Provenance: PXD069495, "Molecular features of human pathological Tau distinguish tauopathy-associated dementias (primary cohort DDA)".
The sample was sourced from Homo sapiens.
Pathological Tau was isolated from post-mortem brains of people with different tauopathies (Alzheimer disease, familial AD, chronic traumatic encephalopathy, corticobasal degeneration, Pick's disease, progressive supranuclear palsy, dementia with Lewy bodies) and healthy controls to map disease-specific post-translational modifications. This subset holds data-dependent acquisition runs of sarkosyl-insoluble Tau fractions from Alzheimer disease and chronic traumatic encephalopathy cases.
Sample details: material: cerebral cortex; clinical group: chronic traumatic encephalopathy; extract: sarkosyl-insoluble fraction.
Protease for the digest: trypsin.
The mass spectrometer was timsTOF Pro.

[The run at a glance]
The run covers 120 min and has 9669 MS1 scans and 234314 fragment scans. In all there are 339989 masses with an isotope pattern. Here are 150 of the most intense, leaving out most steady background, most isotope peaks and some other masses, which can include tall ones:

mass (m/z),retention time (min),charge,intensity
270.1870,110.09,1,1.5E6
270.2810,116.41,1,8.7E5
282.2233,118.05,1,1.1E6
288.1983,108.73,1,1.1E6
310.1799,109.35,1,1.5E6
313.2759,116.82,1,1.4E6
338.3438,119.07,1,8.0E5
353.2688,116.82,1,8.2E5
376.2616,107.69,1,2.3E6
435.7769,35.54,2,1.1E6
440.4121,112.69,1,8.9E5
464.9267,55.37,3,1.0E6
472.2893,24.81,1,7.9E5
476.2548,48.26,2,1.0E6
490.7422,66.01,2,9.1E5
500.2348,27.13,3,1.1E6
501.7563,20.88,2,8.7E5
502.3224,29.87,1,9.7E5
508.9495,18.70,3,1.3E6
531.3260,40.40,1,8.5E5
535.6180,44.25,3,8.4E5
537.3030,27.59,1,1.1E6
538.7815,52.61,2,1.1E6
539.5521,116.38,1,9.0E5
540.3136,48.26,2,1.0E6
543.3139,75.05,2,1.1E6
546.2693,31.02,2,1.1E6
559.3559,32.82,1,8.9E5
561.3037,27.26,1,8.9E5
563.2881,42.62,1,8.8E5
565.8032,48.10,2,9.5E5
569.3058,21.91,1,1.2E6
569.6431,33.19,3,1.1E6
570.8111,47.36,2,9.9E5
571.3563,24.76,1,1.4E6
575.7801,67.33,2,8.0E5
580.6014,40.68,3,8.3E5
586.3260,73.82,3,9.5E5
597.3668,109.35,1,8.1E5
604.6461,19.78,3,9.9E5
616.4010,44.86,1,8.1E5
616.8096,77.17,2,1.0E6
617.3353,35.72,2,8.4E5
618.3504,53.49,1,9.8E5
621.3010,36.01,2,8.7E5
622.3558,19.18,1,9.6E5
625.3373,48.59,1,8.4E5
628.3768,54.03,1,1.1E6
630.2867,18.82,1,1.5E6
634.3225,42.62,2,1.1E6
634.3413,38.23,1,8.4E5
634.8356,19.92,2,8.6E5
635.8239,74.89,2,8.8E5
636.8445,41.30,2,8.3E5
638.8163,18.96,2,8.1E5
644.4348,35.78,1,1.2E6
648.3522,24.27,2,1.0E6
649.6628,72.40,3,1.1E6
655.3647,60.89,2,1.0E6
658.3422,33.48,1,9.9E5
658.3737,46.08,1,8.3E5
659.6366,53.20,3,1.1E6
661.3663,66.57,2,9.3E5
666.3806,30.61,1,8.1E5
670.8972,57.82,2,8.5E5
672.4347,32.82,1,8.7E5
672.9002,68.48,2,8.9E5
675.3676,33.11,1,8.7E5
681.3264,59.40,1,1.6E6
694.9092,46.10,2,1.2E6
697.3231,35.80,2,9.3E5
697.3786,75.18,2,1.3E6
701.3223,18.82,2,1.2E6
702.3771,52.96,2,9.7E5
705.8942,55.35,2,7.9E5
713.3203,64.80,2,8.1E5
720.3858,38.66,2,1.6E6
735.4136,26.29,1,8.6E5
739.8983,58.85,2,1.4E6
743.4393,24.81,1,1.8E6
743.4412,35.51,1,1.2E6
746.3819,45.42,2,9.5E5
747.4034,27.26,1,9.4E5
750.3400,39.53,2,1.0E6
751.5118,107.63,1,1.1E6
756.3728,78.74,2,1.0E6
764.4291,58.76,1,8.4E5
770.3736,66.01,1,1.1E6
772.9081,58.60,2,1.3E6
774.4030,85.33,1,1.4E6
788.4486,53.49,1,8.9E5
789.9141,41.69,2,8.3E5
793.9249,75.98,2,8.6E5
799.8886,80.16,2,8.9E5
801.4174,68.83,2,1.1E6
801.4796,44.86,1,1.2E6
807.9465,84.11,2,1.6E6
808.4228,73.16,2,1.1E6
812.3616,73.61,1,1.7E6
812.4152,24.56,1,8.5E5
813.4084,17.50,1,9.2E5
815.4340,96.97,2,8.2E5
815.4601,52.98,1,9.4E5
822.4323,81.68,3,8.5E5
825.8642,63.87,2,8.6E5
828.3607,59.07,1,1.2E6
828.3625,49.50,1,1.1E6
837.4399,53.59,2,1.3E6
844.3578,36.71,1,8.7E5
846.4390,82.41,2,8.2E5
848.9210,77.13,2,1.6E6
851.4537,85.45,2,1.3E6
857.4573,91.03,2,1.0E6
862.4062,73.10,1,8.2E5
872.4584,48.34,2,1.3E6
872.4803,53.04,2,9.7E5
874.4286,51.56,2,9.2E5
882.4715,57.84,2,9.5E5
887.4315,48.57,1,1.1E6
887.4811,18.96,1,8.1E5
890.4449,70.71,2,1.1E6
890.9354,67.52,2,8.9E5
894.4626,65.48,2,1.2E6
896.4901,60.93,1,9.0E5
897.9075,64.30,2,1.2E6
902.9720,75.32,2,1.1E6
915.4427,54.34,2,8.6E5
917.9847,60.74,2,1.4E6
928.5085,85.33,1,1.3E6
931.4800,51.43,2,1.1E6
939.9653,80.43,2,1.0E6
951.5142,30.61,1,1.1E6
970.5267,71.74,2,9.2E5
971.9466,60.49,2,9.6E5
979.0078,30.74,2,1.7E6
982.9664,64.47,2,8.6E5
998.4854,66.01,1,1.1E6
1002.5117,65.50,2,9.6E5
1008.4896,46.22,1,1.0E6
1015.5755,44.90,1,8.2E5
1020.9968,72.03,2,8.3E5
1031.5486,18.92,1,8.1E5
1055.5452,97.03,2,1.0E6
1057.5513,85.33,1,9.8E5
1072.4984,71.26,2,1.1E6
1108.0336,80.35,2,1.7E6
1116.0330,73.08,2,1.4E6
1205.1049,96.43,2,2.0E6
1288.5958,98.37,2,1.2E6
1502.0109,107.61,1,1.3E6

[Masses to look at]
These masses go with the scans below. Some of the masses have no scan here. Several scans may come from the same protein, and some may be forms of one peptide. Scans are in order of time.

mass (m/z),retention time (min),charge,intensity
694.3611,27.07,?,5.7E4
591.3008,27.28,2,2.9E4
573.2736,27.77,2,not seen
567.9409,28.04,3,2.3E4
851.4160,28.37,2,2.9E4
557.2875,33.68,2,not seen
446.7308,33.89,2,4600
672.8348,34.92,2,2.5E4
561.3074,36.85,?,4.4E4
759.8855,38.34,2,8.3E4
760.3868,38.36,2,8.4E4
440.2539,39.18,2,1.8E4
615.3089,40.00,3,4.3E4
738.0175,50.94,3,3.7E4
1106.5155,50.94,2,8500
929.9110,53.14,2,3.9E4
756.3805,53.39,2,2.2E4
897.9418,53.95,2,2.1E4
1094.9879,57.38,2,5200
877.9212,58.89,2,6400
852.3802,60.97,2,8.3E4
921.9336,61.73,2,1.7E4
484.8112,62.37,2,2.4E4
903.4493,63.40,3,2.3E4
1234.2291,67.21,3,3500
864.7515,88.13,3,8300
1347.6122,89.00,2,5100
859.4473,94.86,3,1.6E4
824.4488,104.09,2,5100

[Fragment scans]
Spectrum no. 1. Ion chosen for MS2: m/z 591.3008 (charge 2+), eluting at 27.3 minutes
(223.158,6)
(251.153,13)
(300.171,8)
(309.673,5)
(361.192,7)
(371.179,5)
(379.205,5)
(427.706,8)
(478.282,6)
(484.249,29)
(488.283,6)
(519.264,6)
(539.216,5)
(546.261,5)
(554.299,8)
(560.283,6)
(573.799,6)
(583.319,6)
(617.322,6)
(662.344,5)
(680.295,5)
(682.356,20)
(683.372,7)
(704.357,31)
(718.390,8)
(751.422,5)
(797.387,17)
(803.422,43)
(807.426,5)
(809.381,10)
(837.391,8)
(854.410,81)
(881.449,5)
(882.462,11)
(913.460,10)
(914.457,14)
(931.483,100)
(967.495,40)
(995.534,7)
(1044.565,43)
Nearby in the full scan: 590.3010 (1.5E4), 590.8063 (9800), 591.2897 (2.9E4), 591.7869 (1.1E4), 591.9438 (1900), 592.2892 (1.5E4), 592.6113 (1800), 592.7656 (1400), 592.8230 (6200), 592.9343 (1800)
Ions assigned: y4 554.299, y5 682.356, y6 797.387, y7 854.410, y7 2+ 427.706, y8 967.495, y8 2+ 484.249, y7-NH3 837.391
Possible sequences:
1. DVIGDQEHLR | 99%

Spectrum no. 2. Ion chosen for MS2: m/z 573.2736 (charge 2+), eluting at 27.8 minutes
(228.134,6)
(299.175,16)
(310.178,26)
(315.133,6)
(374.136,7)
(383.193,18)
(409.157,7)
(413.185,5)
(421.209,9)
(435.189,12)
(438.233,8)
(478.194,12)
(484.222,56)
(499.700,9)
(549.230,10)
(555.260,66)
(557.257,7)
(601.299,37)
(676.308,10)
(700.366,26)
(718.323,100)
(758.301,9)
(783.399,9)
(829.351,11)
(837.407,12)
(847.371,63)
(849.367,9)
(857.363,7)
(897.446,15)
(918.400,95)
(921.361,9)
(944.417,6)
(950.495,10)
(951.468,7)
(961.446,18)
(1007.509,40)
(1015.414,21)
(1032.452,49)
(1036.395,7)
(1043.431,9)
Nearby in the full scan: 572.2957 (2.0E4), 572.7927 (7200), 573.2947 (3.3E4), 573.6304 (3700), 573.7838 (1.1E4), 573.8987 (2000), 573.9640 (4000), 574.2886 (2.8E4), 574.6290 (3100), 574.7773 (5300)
Ions assigned: y2 310.178, y3 484.222, y4 555.260, y5 718.323, y6 847.371, y7 918.400, y8 1032.452, b2 228.134, b3 299.175, y6-H2O 829.351, y8-NH3 1015.414, internal NAE 315.133, internal YAC[+71.0371] 409.157, internal AEYA 435.189, internal NAEY 478.194
Possible sequences:
1. INAEYAC[+71.0371]YK | 99%

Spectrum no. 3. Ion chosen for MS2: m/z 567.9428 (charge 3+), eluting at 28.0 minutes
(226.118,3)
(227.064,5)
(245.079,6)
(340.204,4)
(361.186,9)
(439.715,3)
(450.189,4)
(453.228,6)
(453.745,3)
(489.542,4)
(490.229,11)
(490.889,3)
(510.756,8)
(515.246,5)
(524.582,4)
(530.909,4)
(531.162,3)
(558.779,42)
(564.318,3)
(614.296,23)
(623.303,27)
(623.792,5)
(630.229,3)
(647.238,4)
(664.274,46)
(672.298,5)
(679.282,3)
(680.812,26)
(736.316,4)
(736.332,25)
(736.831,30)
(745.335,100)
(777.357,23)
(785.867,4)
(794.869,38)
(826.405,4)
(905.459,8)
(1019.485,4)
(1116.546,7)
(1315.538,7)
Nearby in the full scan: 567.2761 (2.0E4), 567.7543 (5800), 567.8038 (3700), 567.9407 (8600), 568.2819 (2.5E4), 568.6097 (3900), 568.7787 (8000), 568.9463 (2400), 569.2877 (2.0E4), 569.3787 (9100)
Ions assigned: y3 361.186, y4 490.229, y5 664.274, y6 777.357, y7 905.459, y7 2+ 453.228, y8 1019.485, y9 1116.546, y9 2+ 558.779, y10 2+ 623.303, y11 2+ 680.812, y12 2+ 745.335, y13 2+ 794.869, y5-NH3 647.238, y10-H2O 2+ 614.296, y11-NH3 2+ 672.298, y12-H2O 2+ 736.332, y12-NH3 2+ 736.831, y13-H2O 2+ 785.867, internal ED 245.079
Possible sequences:
1. IVEDEPNKIC[+71.0371]EADR | 99%

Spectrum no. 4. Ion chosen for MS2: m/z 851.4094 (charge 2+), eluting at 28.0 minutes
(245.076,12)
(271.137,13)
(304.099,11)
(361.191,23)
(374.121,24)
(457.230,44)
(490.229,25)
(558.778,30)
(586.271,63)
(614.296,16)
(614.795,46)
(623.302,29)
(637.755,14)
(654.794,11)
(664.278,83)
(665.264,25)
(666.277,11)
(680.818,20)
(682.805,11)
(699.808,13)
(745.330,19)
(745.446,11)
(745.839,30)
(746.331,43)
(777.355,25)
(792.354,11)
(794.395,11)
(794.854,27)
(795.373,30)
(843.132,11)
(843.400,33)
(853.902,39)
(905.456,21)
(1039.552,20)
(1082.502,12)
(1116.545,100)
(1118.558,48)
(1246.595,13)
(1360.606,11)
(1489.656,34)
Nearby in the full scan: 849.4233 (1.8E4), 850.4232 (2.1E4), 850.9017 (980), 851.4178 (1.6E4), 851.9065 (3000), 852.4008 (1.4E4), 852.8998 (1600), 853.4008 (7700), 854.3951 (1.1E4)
Same neutral mass as scan 3, in a different charge state and at about the same time. Shared peaks include that scan's y6, y7, y9, y9 2+, y10 2+, y11 2+, y12 2+ and y13 2+.
Ions assigned: y4 490.229, y5 664.278, y6 777.355, y7 905.456, y9 1116.545, y9 2+ 558.778, y10 2+ 623.302, y11 1360.606, y11 2+ 680.818, y12 1489.656, y12 2+ 745.330, y13 2+ 794.854, b4 457.230, b5 586.271, y10-H2O 2+ 614.296, y10-NH3 2+ 614.795, internal ED 245.076, internal EDE 374.121
Possible sequences:
1. IVEDEPNKIC[+71.0371]EADR | 99%

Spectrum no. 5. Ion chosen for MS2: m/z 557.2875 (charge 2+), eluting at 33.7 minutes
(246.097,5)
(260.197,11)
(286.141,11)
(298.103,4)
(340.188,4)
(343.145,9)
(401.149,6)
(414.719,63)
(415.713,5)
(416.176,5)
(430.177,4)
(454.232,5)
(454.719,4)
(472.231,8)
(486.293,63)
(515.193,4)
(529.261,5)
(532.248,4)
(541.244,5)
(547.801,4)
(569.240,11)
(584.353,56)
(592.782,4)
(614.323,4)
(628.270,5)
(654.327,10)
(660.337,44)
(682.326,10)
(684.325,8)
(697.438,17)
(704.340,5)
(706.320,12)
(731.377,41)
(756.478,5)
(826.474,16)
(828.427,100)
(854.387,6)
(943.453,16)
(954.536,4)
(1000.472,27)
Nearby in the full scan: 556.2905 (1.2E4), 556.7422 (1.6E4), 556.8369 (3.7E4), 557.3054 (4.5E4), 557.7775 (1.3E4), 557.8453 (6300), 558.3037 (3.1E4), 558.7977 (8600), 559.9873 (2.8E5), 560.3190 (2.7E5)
Ions assigned: y2 260.197, y4 486.293, y5 660.337, y6 731.377, y7 828.427, y7 2+ 414.719, y8 943.453, y8 2+ 472.231, y9 1000.472, b3 286.141, b5 454.232, b6 628.270, b8 854.387, internal PEI 340.188, internal PAC[+71.0371] 343.145, internal C[+71.0371]PE 401.149, internal PAC[+71.0371]PE 569.240, internal PAC[+71.0371]PEI 682.326
Possible sequences:
1. LGDPAC[+71.0371]PEIK | 99%
Looks chimeric with: TGQEIPVNVR (2+, m/z 556.81): b4 416.176, b5 529.261, y5 584.353, y6 697.438, y7 826.474, y8 954.536

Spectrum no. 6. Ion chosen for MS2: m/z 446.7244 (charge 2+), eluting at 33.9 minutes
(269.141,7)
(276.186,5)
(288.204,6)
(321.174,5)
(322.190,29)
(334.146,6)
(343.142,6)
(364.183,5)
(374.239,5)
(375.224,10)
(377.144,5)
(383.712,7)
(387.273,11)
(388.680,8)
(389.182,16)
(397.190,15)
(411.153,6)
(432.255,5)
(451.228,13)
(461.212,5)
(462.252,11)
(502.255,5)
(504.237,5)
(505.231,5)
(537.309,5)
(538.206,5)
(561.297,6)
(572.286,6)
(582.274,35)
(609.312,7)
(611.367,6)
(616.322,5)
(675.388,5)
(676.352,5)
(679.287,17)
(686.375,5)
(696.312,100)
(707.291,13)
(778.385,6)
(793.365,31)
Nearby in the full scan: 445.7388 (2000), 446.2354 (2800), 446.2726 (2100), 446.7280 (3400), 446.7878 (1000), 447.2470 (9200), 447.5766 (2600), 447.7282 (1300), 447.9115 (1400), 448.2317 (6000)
Ions assigned: y2 322.190, y3 451.228, y4 582.274, y5 696.312, y6 793.365, y6 2+ 397.190, y5-NH3 679.287, y6-NH3 2+ 388.680, internal PNM 343.142
Possible sequences:
1. VPNMEFR | 99%

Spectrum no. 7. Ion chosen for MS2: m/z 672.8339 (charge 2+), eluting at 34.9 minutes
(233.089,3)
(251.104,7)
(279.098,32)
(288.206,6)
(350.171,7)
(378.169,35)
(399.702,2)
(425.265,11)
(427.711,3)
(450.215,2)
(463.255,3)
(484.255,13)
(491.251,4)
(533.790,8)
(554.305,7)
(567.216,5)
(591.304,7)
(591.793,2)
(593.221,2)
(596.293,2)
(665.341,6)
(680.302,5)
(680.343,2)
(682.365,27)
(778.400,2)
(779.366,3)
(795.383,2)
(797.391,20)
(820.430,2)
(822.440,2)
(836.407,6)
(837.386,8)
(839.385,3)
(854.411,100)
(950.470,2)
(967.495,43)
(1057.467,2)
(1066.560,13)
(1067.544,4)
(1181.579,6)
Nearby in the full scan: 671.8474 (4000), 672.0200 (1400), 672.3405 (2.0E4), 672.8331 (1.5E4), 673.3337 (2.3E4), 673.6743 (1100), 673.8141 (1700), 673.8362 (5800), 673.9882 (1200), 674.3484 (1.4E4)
Relative to scan 1, the neutral mass is about 163.07 Da heavier. Shared peaks include scan 1's y4, y5, y6, y7, y7 2+, y8 and y8 2+.
Ions assigned: y2 288.206, y3 425.265, y4 554.305, y5 682.365, y6 797.391, y7 854.411, y7 2+ 427.711, y8 967.495, y8 2+ 484.255, y9 1066.560, y9 2+ 533.790, y10 1181.579, y10 2+ 591.304, b2 279.098, b3 378.169, b4 491.251, b9 1057.467, y5-NH3 665.341, y6-H2O 779.366, y7-H2O 836.407, y7-NH3 837.386, y8-NH3 950.470, a2 251.104, a3 350.171, a4 463.255
Possible sequences:
1. YDVIGDQEHLR | 99%

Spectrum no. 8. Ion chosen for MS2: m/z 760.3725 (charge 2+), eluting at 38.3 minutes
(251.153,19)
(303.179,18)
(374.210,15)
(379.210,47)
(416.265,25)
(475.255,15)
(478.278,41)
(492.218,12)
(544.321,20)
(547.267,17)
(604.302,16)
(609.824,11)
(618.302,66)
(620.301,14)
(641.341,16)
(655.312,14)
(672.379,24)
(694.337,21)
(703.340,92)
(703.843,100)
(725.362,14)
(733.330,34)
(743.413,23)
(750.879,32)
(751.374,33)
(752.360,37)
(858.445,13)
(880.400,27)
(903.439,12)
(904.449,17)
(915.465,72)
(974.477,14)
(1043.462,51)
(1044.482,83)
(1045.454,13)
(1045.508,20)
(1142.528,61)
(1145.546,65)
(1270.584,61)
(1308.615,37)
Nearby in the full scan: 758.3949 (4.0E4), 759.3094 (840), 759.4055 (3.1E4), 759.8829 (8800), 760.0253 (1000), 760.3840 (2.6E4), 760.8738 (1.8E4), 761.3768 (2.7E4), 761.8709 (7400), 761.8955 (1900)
Ions assigned: y2 303.179, y3 416.265, y4 544.321, y5 672.379, y6 743.413, y7 858.445, y8 915.465, y10 1145.546, y11 1308.615, y12 2+ 703.340, b3 374.210, b4 475.255, b5 604.302, y12-H2O 2+ 694.337, parent-H2O 2+ 750.879, parent-NH3 2+ 751.374, y12 2+ isotope 703.843
Possible sequences:
1. LPYTEGDAQQLQR at M+1 | 90%

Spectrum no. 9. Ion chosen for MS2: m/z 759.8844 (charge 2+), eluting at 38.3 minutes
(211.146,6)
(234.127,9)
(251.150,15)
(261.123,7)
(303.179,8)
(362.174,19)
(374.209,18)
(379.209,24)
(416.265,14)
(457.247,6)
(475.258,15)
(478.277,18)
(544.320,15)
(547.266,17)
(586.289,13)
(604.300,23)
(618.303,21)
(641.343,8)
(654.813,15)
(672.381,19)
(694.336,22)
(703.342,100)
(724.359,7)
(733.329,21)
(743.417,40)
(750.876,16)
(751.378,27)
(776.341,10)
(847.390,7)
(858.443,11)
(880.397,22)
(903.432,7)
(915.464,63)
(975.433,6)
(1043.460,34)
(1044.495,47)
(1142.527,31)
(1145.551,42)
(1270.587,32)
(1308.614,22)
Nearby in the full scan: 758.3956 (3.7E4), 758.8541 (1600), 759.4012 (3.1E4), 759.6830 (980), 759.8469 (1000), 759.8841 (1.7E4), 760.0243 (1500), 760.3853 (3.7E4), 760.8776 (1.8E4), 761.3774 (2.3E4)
Ions assigned: y2 303.179, y3 416.265, y4 544.320, y5 672.381, y6 743.417, y7 858.443, y8 915.464, y9 1044.495, y10 1145.551, y11 1308.614, y11 2+ 654.813, y12 2+ 703.342, b2 211.146, b3 374.209, b4 475.258, b5 604.300, b7 776.341, b8 847.390, b9 975.433, y12-H2O 2+ 694.336, b4-H2O 457.247, b5-H2O 586.289, parent-H2O 2+ 750.876, parent-NH3 2+ 751.378, internal PY 261.123, internal PYT 362.174
Possible sequences:
1. LPYTEGDAQQLQR | 99%

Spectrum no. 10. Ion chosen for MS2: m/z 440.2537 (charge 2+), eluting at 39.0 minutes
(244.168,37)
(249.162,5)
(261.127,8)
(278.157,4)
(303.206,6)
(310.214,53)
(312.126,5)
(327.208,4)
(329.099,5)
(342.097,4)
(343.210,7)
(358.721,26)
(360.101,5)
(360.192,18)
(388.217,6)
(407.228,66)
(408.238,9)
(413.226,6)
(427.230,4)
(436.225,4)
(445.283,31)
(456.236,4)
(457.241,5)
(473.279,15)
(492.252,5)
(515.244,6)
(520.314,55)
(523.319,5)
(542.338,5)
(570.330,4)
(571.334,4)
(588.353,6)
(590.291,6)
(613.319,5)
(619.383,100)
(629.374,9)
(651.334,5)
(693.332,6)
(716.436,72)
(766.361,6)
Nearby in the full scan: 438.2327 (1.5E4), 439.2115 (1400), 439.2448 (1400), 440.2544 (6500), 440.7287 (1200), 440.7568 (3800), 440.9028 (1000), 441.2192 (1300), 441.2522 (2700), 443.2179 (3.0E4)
Ions assigned: y2 244.168, y3 407.228, y4 520.314, y5 619.383, y6 716.436, y6 2+ 358.721, b2 261.127, b3 360.192, b4 473.279, a4 445.283, internal PVL 310.214, internal PVLYP 570.330
Possible sequences:
1. YPVLYPK | 98%

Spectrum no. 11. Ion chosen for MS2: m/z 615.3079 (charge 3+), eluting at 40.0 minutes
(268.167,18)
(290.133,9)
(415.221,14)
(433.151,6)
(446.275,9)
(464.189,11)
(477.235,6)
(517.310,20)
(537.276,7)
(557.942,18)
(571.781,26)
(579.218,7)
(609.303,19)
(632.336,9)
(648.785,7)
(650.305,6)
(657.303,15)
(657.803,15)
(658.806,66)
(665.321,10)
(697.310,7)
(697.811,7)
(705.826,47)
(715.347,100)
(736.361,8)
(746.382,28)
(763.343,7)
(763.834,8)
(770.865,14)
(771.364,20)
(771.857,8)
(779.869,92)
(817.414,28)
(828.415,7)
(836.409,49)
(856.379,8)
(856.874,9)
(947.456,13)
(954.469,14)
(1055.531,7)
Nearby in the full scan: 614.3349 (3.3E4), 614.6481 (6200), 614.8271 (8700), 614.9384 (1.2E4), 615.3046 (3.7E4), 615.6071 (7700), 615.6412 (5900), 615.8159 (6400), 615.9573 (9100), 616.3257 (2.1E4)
Ions assigned: y4 446.275, y5 517.310, y6 632.336, y7 746.382, y8 817.414, y9 954.469, y10 1055.531, y11 2+ 571.781, y12 2+ 658.806, y13 2+ 715.347, y14 2+ 779.869, y15 2+ 836.409, y15 3+ 557.942, b4 415.221, y14-H2O 2+ 770.865, b3-H2O 268.167, b7-H2O 771.364, parent-H2O 3+ 609.303
Possible sequences:
1. ATIELC[+71.0371]STHANDASALR | 99%

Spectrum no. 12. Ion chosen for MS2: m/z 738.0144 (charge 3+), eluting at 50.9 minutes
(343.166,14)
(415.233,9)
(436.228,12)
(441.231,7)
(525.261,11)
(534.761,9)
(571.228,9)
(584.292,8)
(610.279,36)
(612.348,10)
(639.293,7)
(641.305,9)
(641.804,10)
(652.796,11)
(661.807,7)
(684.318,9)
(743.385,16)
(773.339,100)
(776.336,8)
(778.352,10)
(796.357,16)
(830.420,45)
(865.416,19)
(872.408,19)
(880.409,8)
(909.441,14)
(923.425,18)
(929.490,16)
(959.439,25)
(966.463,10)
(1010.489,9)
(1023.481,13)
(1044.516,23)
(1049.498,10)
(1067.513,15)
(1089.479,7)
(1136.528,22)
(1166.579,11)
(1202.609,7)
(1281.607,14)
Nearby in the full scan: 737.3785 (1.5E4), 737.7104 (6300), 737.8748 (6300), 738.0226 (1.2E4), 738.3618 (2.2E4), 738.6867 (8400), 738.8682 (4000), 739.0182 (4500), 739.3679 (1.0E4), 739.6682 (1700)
Ions assigned: y3 436.228, y4 610.279, y5 773.339, y6 872.408, y7 959.439, y18 2+ 1049.498, b4 343.166, b9 865.416, b10 966.463, b11 1023.481, b6-H2O 525.261, b14-H2O 2+ 661.807
Possible sequences:
1. GGLDVTHGQTGTESVYC[+71.0371]NFR | 99%

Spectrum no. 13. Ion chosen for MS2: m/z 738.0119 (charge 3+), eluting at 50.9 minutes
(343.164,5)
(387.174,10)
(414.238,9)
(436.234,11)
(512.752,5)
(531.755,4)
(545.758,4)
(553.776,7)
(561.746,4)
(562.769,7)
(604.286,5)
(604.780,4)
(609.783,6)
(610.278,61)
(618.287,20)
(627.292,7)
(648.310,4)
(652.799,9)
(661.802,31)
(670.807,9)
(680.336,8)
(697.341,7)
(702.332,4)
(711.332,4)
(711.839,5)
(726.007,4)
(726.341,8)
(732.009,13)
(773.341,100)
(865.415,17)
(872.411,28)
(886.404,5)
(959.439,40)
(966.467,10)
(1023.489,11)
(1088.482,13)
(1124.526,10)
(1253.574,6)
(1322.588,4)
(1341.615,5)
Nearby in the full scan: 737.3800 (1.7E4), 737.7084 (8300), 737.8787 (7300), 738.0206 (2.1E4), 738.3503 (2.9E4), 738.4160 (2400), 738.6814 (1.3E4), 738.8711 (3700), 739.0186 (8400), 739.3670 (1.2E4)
The same precursor as scan 12 and at about the same time. Recurring here: that scan's b9, b10, b11, y3, y4, y5, y6 and y7.
Ions assigned: y3 436.234, y4 610.278, y5 773.341, y5 2+ 387.174, y6 872.411, y7 959.439, y8 1088.482, b4 343.164, b7 680.336, b9 865.415, b10 966.467, b11 1023.489, b12 1124.526, b12 2+ 562.769, b13 1253.574, b13 2+ 627.292, b14 2+ 670.807, b13-H2O 2+ 618.287, b14-H2O 1322.588, b14-H2O 2+ 661.802, b15-H2O 2+ 711.332, b15-NH3 2+ 711.839, parent-H2O 3+ 732.009
Possible sequences:
1. GGLDVTHGQTGTESVYC[+71.0371]NFR | 99%

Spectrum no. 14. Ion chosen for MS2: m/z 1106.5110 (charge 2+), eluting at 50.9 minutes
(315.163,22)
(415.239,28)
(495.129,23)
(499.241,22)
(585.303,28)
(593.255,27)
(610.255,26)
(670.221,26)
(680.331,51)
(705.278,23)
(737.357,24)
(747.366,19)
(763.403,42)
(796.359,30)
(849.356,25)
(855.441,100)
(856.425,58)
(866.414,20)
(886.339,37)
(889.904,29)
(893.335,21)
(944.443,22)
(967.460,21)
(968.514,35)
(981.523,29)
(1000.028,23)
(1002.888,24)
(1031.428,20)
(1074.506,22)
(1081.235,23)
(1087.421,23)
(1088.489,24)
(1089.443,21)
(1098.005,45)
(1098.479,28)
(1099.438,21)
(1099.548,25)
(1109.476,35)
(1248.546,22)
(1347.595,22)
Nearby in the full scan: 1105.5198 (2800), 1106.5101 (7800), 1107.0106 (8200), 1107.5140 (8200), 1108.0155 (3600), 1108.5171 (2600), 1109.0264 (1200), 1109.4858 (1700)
Ions assigned: y8 1088.489, y11 1347.595, b7 680.331, b8 737.357, y4-NH3 593.255, parent-NH3 2+ 1098.005
Possible sequences:
1. GGLDVTHGQTGTESVYC[+71.0371]NFR | 60%
2. something else | 40%

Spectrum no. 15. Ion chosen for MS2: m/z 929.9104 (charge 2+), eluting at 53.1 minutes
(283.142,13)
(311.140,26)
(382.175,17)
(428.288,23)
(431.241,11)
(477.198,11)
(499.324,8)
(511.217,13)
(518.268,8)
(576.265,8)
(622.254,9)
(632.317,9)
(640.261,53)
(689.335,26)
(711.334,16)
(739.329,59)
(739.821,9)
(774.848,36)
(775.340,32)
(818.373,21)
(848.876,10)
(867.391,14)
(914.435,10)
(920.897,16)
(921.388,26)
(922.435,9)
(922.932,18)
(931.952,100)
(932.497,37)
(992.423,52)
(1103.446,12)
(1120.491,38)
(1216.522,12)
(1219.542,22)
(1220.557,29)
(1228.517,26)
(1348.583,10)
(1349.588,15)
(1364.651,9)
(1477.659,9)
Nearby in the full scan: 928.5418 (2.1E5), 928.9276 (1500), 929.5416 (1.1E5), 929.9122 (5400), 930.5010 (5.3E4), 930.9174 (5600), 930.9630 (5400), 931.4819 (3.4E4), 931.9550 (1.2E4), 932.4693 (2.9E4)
Ions assigned: y10 1228.517, y6-NH3 739.329, parent-H2O 2+ 920.897, parent-NH3 2+ 921.388
Possible sequences:
1. LLTEC[+71.0371]PPMM[+15.9949]DTEYTK | 30%
2. LLTEC[+71.0371]PPM[+15.9949]MDTEYTK | 30%
3. something else | 40%

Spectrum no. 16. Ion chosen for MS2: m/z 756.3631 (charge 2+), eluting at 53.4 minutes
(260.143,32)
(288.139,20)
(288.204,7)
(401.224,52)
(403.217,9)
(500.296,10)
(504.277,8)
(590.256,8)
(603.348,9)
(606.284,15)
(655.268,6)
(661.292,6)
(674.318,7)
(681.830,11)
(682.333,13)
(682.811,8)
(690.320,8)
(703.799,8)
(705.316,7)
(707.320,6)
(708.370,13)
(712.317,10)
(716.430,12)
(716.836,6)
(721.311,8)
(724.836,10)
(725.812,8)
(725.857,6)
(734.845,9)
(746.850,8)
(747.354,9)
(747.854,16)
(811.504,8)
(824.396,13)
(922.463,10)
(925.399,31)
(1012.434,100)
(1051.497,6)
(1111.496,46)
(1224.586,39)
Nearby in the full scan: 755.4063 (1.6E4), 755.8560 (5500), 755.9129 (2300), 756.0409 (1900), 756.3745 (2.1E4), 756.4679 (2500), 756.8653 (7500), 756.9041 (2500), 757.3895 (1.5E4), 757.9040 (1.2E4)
Ions assigned: y5 606.284, y6 721.311, y8 925.399, y9 1012.434, y10 1111.496, y11 1224.586, b2 288.139, b3 401.224, b4 500.296, a2 260.143, parent-H2O 2+ 747.354, parent-NH3 2+ 747.854
Possible sequences:
1. C[+71.0371]LLVSGFDSQSER | 99%

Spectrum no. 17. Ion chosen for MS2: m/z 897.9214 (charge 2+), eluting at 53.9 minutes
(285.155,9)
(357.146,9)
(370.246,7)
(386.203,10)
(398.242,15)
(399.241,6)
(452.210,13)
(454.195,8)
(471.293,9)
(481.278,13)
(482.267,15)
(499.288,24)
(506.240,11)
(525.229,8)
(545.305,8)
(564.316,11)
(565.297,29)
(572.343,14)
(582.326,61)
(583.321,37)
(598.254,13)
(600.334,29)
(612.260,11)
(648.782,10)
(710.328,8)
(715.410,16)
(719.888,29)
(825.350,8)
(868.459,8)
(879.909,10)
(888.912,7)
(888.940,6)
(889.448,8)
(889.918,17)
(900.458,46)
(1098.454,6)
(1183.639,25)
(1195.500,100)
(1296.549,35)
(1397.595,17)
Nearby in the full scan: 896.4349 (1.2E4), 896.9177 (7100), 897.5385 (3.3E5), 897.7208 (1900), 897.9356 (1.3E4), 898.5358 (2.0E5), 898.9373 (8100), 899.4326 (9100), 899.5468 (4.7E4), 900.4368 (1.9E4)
Ions assigned: y4 506.240, y6 710.328, y7 825.350, y10 1098.454, y11 1195.500, y11 2+ 598.254, y12 1296.549, y12 2+ 648.782, y13 1397.595, b3 285.155, b4 398.242, b5 499.288, b6 600.334, b5-H2O 481.278, b5-NH3 482.267, b6-H2O 582.326, a4 370.246, a5 471.293, a6 572.343, parent-H2O 2+ 888.912
Possible sequences:
1. GLNLTTPGESDGFC[+71.0371]ANK | 99%

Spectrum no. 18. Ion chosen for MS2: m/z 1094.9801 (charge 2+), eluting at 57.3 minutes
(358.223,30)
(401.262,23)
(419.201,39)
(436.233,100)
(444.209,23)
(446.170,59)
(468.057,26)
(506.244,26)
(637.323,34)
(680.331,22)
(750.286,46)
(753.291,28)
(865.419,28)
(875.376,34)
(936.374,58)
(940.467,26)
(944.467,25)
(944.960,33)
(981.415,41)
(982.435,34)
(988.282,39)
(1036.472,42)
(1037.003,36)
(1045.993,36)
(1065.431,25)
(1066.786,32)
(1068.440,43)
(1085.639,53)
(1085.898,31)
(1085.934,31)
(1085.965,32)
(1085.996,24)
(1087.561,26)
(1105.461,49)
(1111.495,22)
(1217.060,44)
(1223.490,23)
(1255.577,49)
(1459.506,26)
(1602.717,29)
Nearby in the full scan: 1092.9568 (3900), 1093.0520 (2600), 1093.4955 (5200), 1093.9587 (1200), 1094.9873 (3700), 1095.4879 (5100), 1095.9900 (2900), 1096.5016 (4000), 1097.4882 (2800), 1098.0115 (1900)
Ions assigned: y3 436.233, y5 750.286, y7 936.374, y8 1065.431, y10 1223.490, y17 2+ 981.415, b7 680.331, b9 865.419, b16 1602.717, y3-NH3 419.201, parent-H2O 2+ 1085.965
Possible sequences:
1. GGLDVTHGQTGTESVYC[+47.9847]NFR | 40%
2. something else | 60%

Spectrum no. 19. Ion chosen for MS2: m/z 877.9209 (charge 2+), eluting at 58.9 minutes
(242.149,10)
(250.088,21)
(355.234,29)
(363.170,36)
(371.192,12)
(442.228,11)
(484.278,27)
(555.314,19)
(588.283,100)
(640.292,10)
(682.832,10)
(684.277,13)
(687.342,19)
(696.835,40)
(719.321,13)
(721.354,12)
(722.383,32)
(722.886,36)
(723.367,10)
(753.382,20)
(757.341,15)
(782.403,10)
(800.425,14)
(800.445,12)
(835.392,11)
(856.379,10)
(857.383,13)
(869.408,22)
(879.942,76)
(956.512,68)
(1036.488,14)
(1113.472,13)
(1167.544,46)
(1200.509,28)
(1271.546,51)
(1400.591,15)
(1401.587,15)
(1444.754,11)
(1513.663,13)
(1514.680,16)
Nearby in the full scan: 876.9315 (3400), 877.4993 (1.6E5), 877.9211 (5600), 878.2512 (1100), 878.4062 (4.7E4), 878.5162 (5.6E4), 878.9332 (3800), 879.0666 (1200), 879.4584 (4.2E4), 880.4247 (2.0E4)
Ions assigned: y2 250.088, y3 363.170, y5 588.283, y6 719.321, y7 856.379, y9 1113.472, y10 1200.509, y11 1271.546, y12 1400.591, y13 1513.663, y13 2+ 757.341, b2 242.149, b3 355.234, b4 484.278, b5 555.314, b9 1036.488, b10 1167.544, b12 2+ 696.835, b13 2+ 753.382, parent-NH3 2+ 869.408, internal QLE 371.192, internal QLEA 442.228, y12 isotope 1401.587
Possible sequences:
1. IQLEASEQHMPQLGC[+71.0371] | 99%

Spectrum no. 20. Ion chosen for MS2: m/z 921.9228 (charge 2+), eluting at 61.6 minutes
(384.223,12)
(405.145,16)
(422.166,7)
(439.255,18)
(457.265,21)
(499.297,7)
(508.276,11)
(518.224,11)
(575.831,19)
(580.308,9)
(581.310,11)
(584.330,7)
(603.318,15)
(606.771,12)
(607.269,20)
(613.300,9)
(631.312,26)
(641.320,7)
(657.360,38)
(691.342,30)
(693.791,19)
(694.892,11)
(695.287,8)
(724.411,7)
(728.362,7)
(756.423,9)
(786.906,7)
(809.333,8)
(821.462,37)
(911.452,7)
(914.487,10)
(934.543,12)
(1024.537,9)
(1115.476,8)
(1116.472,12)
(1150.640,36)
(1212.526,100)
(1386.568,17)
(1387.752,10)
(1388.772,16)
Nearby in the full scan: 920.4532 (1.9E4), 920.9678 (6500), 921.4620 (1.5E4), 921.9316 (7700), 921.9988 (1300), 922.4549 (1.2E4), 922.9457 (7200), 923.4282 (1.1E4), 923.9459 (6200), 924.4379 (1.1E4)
Ions assigned: y5 641.320, y9 1115.476, y10 1212.526, y10 2+ 606.771, y11 1386.568, y11 2+ 693.791, b4 457.265, b5 631.312, b6 728.362, b4-H2O 439.255, b5-H2O 613.300, a5 603.318, internal TEC[+71.0371] 405.145
Possible sequences:
1. LLTEC[+71.0371]PPMMDTEYTK | 90%

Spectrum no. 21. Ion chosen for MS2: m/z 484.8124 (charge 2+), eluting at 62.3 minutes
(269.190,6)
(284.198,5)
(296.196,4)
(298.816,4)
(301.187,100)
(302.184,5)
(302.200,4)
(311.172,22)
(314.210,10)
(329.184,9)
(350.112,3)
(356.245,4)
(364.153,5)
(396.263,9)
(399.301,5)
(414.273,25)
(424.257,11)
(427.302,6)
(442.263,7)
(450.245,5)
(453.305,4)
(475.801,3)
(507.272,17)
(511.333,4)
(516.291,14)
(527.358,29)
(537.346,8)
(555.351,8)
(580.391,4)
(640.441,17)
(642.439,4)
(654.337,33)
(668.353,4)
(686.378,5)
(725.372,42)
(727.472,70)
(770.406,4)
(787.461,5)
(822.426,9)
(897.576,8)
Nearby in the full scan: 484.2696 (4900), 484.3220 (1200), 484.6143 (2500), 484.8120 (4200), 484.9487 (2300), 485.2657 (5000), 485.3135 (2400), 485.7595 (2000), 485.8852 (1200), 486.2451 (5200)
Ions assigned: y3 301.187, y4 414.273, y5 527.358, y6 640.441, y7 727.472, y9 897.576, b4 329.184, b5 442.263, b6 555.351, y4-H2O 396.263, b4-H2O 311.172, b5-H2O 424.257, b6-H2O 537.346, parent-H2O 2+ 475.801, internal ISL-H2O 296.196, internal ISL 314.210
Possible sequences:
1. AGISLLIPGK | 99%

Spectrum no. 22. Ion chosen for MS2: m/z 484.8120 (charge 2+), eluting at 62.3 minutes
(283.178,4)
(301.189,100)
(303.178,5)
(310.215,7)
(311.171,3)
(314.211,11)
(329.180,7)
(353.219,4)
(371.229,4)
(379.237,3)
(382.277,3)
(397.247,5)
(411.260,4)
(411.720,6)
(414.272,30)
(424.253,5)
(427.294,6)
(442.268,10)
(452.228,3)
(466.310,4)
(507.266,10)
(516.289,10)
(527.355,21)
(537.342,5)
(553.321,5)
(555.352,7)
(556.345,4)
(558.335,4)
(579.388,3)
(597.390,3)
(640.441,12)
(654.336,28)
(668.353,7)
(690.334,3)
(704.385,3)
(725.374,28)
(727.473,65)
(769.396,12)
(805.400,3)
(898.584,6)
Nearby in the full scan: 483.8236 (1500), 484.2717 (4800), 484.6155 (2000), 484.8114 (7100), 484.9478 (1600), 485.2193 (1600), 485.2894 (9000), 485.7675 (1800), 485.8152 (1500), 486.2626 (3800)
The same precursor as scan 21 and at about the same time. The peaks in common include that scan's b4, b5, b6, y3, y4, y5, y6 and y7.
Ions assigned: y3 301.189, y4 414.272, y5 527.355, y6 640.441, y7 727.473, b4 329.180, b5 442.268, b6 555.352, y3-H2O 283.178, y4-NH3 397.247, b4-H2O 311.171, b5-H2O 424.253, b6-H2O 537.342, internal ISL 314.211, internal GISL 371.229, internal ISLL 427.294
Possible sequences:
1. AGISLLIPGK | 99%

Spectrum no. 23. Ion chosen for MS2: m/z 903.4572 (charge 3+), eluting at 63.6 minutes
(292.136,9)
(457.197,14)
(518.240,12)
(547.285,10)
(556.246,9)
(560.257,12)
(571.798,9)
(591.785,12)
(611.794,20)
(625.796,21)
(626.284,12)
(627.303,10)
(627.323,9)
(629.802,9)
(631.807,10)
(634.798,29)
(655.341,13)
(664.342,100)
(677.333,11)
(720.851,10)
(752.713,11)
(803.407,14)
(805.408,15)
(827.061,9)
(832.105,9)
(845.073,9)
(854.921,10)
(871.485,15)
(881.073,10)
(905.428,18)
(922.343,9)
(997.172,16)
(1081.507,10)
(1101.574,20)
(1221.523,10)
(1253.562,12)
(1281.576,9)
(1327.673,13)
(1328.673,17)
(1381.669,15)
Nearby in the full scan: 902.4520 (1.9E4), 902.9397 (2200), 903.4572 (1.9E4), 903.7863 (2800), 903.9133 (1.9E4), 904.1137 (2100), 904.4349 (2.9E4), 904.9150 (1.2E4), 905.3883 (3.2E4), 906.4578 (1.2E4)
Ions assigned: y8 871.485, y10 1101.574, y12 1327.673, y12 2+ 664.342, b11 2+ 634.798, b12 1381.669, b15 2+ 854.921, y12-H2O 2+ 655.341, b11-H2O 2+ 625.796, b11-NH3 2+ 626.284, y12 isotope 1328.673
Possible sequences:
1. WIEGTNHEITSIPETEPLQSPTTK | 60%
2. something else | 40%

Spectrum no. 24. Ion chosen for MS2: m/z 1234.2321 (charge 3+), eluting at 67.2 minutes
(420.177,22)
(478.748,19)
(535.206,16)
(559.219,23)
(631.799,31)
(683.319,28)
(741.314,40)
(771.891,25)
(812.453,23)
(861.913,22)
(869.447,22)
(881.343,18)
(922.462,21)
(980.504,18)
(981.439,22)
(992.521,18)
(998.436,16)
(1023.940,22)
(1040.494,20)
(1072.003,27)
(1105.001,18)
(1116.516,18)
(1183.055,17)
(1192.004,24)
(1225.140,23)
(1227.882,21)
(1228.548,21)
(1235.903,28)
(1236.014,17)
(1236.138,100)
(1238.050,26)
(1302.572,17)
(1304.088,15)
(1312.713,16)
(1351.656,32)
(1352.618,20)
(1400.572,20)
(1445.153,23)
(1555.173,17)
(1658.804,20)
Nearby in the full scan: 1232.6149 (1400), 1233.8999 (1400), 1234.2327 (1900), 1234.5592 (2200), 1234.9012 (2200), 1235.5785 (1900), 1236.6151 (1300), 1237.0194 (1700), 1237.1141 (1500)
Ions assigned: none made
Possible sequences: none found

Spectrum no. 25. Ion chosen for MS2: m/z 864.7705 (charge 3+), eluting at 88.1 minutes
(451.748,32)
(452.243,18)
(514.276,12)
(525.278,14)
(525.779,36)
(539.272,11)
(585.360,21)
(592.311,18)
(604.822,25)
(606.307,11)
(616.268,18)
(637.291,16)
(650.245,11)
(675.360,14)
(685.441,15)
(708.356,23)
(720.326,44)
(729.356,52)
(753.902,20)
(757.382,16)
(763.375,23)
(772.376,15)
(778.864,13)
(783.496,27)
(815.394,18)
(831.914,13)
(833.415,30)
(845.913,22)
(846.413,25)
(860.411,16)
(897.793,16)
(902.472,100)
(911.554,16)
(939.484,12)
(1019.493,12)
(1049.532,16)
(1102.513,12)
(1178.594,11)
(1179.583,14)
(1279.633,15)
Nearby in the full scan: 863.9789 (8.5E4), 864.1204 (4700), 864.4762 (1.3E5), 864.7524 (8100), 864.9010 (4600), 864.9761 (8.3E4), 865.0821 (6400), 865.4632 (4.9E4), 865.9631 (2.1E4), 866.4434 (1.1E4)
Ions assigned: y5 592.311, y8 902.472, y8 2+ 451.748, y9 1049.532, y9 2+ 525.278, y10 1178.594, y11 1279.633, b5 616.268, b6 729.356, b8 939.484, b13 2+ 772.376, b14 2+ 845.913, b13-H2O 2+ 763.375, b20-NH3 2+ 1179.583, b14 2+ isotope 846.413
Possible sequences:
1. TYHDVIPISC[+71.0371]LTEFPNVVQM[+15.9949]AK | 90%

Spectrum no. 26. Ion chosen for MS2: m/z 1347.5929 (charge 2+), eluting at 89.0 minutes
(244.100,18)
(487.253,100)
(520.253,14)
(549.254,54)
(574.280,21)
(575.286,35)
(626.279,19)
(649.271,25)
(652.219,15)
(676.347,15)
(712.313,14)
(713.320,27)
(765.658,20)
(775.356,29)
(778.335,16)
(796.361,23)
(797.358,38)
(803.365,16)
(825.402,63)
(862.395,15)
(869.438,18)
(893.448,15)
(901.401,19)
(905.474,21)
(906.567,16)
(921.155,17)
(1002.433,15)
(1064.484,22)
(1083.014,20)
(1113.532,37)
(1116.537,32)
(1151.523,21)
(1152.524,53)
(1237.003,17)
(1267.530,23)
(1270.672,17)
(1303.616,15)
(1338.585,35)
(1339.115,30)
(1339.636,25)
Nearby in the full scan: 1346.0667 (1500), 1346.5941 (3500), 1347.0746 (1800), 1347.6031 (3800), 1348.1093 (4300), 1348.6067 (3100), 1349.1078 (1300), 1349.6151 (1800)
Ions assigned: y5 487.253, y6 574.280, y9 775.356, y10 862.395, y12 1064.484, y13 1151.523, b5 626.279, b6 713.320, b9 1113.532, b7-H2O 796.361, parent-H2O 2+ 1338.585, parent-NH3 2+ 1339.115
Possible sequences:
1. DSFIYSTWLEDSVSTTSGGSSPDAGK | 90%

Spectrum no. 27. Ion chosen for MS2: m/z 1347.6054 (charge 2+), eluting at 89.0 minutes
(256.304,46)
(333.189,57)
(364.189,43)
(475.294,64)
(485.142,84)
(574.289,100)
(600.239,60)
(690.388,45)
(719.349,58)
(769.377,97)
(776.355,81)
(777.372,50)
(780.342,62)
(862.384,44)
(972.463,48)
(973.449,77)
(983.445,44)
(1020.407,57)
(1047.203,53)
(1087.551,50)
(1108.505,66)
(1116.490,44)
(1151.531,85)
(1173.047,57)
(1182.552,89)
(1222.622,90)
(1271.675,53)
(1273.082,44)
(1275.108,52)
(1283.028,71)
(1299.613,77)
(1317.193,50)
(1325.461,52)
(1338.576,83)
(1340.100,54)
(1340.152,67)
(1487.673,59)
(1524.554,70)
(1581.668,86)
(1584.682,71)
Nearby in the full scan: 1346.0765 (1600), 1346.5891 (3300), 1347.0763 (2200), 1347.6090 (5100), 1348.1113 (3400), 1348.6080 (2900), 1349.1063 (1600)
Same precursor as scan 26 and at about the same time. Recurring here: scan 26's y6, y10 and y13.
Ions assigned: y6 574.289, y10 862.384, y13 1151.531, y17 1581.668, y22 2+ 1116.490, y23 2+ 1173.047, parent-H2O 2+ 1338.576
Possible sequences:
1. DSFIYSTWLEDSVSTTSGGSSPDAGK | 60%
2. something else | 40%

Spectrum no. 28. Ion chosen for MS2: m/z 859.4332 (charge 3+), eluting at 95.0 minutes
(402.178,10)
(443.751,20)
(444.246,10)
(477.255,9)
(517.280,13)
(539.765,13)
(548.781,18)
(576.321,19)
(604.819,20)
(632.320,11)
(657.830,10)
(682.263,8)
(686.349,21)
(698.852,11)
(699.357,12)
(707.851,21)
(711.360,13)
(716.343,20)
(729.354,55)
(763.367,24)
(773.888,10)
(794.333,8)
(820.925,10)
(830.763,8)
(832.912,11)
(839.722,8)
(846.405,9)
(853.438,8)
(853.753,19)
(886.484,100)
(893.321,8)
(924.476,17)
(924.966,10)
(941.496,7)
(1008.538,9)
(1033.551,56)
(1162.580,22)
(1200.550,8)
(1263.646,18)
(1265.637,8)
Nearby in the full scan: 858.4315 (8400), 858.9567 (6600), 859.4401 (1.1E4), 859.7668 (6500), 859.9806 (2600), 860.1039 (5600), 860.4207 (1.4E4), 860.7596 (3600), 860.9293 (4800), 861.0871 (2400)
Against scan 25, the neutral mass is about 16.01 Da lighter. Shared peaks include scan 25's b6. Shifted by that mass, divided by the ion's charge: scan 25's y8 2+ to 443.751, y9 2+ to 517.280, y10 to 1162.580, y11 to 1263.646.
Ions assigned: y4 477.255, y5 576.321, y8 886.484, y8 2+ 443.751, y9 1033.551, y9 2+ 517.280, y10 1162.580, y11 1263.646, y11 2+ 632.320, y16 2+ 924.476, b3 402.178, b6 729.354, b10 1200.550, b12 2+ 707.851, b6-H2O 711.360, b12-H2O 2+ 698.852, b13-H2O 2+ 763.367, parent-H2O 3+ 853.438, parent-NH3 3+ 853.753, b12-H2O 2+ isotope 699.357
Possible sequences:
1. TYHDVIPISC[+71.0371]LTEFPNVVQMAK | 90%

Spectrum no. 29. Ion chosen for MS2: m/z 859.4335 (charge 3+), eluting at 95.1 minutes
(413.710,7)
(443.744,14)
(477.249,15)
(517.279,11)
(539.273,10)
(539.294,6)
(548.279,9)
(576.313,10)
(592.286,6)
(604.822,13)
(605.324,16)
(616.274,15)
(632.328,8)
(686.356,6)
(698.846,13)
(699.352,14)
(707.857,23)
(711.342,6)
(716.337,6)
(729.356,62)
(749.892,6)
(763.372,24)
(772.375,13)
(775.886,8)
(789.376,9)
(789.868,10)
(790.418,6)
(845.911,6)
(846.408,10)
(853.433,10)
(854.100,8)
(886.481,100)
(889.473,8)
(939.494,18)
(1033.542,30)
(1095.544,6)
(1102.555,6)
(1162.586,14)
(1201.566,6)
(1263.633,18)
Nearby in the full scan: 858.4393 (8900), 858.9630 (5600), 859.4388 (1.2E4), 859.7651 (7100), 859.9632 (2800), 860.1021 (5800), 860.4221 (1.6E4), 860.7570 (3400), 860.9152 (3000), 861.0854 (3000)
Same precursor as scan 28 and at about the same time. Shared peaks include scan 28's y5, y8, y8 2+, y9, y9 2+, y10, y11 and y11 2+.
Ions assigned: y4 477.249, y5 576.313, y8 886.481, y8 2+ 443.744, y9 1033.542, y9 2+ 517.279, y10 1162.586, y11 1263.633, y11 2+ 632.328, y13 2+ 775.886, b5 616.274, b6 729.356, b7 2+ 413.710, b8 939.494, b12 2+ 707.857, b13 2+ 772.375, b14 2+ 845.911, b6-H2O 711.342, b12-H2O 2+ 698.846, b13-H2O 2+ 763.372, parent-H2O 3+ 853.433, internal PISC[+71.0371]LT 686.356, b12-H2O 2+ isotope 699.352, b14 2+ isotope 846.408
Possible sequences:
1. TYHDVIPISC[+71.0371]LTEFPNVVQMAK | 99%

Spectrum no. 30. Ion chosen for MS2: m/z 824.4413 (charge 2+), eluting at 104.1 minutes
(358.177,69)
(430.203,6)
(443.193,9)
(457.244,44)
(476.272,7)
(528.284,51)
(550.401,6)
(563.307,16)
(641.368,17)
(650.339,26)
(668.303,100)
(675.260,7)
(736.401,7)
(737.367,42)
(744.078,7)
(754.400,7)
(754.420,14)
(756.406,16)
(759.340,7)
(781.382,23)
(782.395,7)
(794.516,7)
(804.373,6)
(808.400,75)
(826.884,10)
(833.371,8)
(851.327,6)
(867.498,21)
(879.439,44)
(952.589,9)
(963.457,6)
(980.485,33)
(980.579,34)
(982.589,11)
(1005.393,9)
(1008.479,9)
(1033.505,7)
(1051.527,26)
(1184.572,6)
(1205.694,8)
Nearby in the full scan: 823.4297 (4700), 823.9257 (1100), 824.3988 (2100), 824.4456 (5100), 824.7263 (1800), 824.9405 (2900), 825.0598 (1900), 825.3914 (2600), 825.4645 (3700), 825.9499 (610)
Ions assigned: y4 443.193, y6 668.303, y7 781.382, b7 754.420, b8 867.498, b9 980.579, b11 1205.694, b7-H2O 736.401, a9 952.589, internal PLILL 550.401
Possible sequences:
1. EGPFPLILLPQFGGY | 80%
2. something else | 20%

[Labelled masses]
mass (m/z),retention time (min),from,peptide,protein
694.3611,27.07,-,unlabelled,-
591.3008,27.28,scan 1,DVIGDQEHLR,RAP1GAP
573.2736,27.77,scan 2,INAEYAC[+71.0371]YK,RAP1GAP
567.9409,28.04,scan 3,IVEDEPNKIC[+71.0371]EADR,CSE1L
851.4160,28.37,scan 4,IVEDEPNKIC[+71.0371]EADR,CSE1L
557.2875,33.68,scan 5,LGDPAC[+71.0371]PEIK,RAP1GAP
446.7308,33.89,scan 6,VPNMEFR,CSE1L
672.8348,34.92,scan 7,YDVIGDQEHLR,RAP1GAP
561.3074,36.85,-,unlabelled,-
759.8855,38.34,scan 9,LPYTEGDAQQLQR,RAP1GAP
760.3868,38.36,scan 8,LPYTEGDAQQLQR at M+1,RAP1GAP
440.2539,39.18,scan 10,YPVLYPK,RAP1GAP
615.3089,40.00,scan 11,ATIELC[+71.0371]STHANDASALR,CSE1L
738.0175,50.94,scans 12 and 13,GGLDVTHGQTGTESVYC[+71.0371]NFR,RAP1GAP
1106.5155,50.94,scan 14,GGLDVTHGQTGTESVYC[+71.0371]NFR (uncertain),"RAP1GAP, if the peptide is right"
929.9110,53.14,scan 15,LLTEC[+71.0371]PPMM[+15.9949]DTEYTK (only a guess),"CSE1L, if the peptide is right"
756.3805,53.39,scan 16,C[+71.0371]LLVSGFDSQSER,CORO7 (or a close relative)
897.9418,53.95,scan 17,GLNLTTPGESDGFC[+71.0371]ANK,CORO7 (or a close relative)
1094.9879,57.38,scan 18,GGLDVTHGQTGTESVYC[+47.9847]NFR (only a guess),"RAP1GAP, if the peptide is right"
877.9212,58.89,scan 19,IQLEASEQHMPQLGC[+71.0371],RAP1GAP
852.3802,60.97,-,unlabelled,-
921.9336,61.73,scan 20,LLTEC[+71.0371]PPMMDTEYTK,CSE1L
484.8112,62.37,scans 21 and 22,AGISLLIPGK,a variant or close relative of RAP1GAP
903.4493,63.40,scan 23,WIEGTNHEITSIPETEPLQSPTTK (uncertain),"RAP1GAP, if the peptide is right"
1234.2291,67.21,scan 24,unlabelled,-
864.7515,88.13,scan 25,TYHDVIPISC[+71.0371]LTEFPNVVQM[+15.9949]AK,RAP1GAP
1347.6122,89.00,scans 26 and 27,DSFIYSTWLEDSVSTTSGGSSPDAGK,a variant or close relative of RAP1GAP
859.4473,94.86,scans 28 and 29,TYHDVIPISC[+71.0371]LTEFPNVVQMAK,RAP1GAP
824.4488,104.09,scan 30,EGPFPLILLPQFGGY (uncertain),"RAP1GAP, if the peptide is right"

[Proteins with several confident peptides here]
- Scans 1, 2, 5, 7, 8, 9, 10, 12, 13, 19, 21, 22, 25, 26, 28 and 29: 11 peptides of Rap1 GTPase-activating protein 1 (RAP1GAP, P47736) or of its close relatives. Scans 14, 18, 23, 27 and 30 may belong here too.
- Scans 3, 4, 6, 11 and 20: 4 peptides of Exportin-2 (CSE1L, P55060). These scans cover residues 76-89, 190-206, 349-355 and 849-863 of its 971 residues. Scan 15 may belong here too.
- Scans 16 and 17: 2 peptides of Isoform 3 of Coronin-7 (CORO7, P57737-3). These scans cover residues 492-508 and 695-707 of its 1048 residues. Each could also come from a close relative.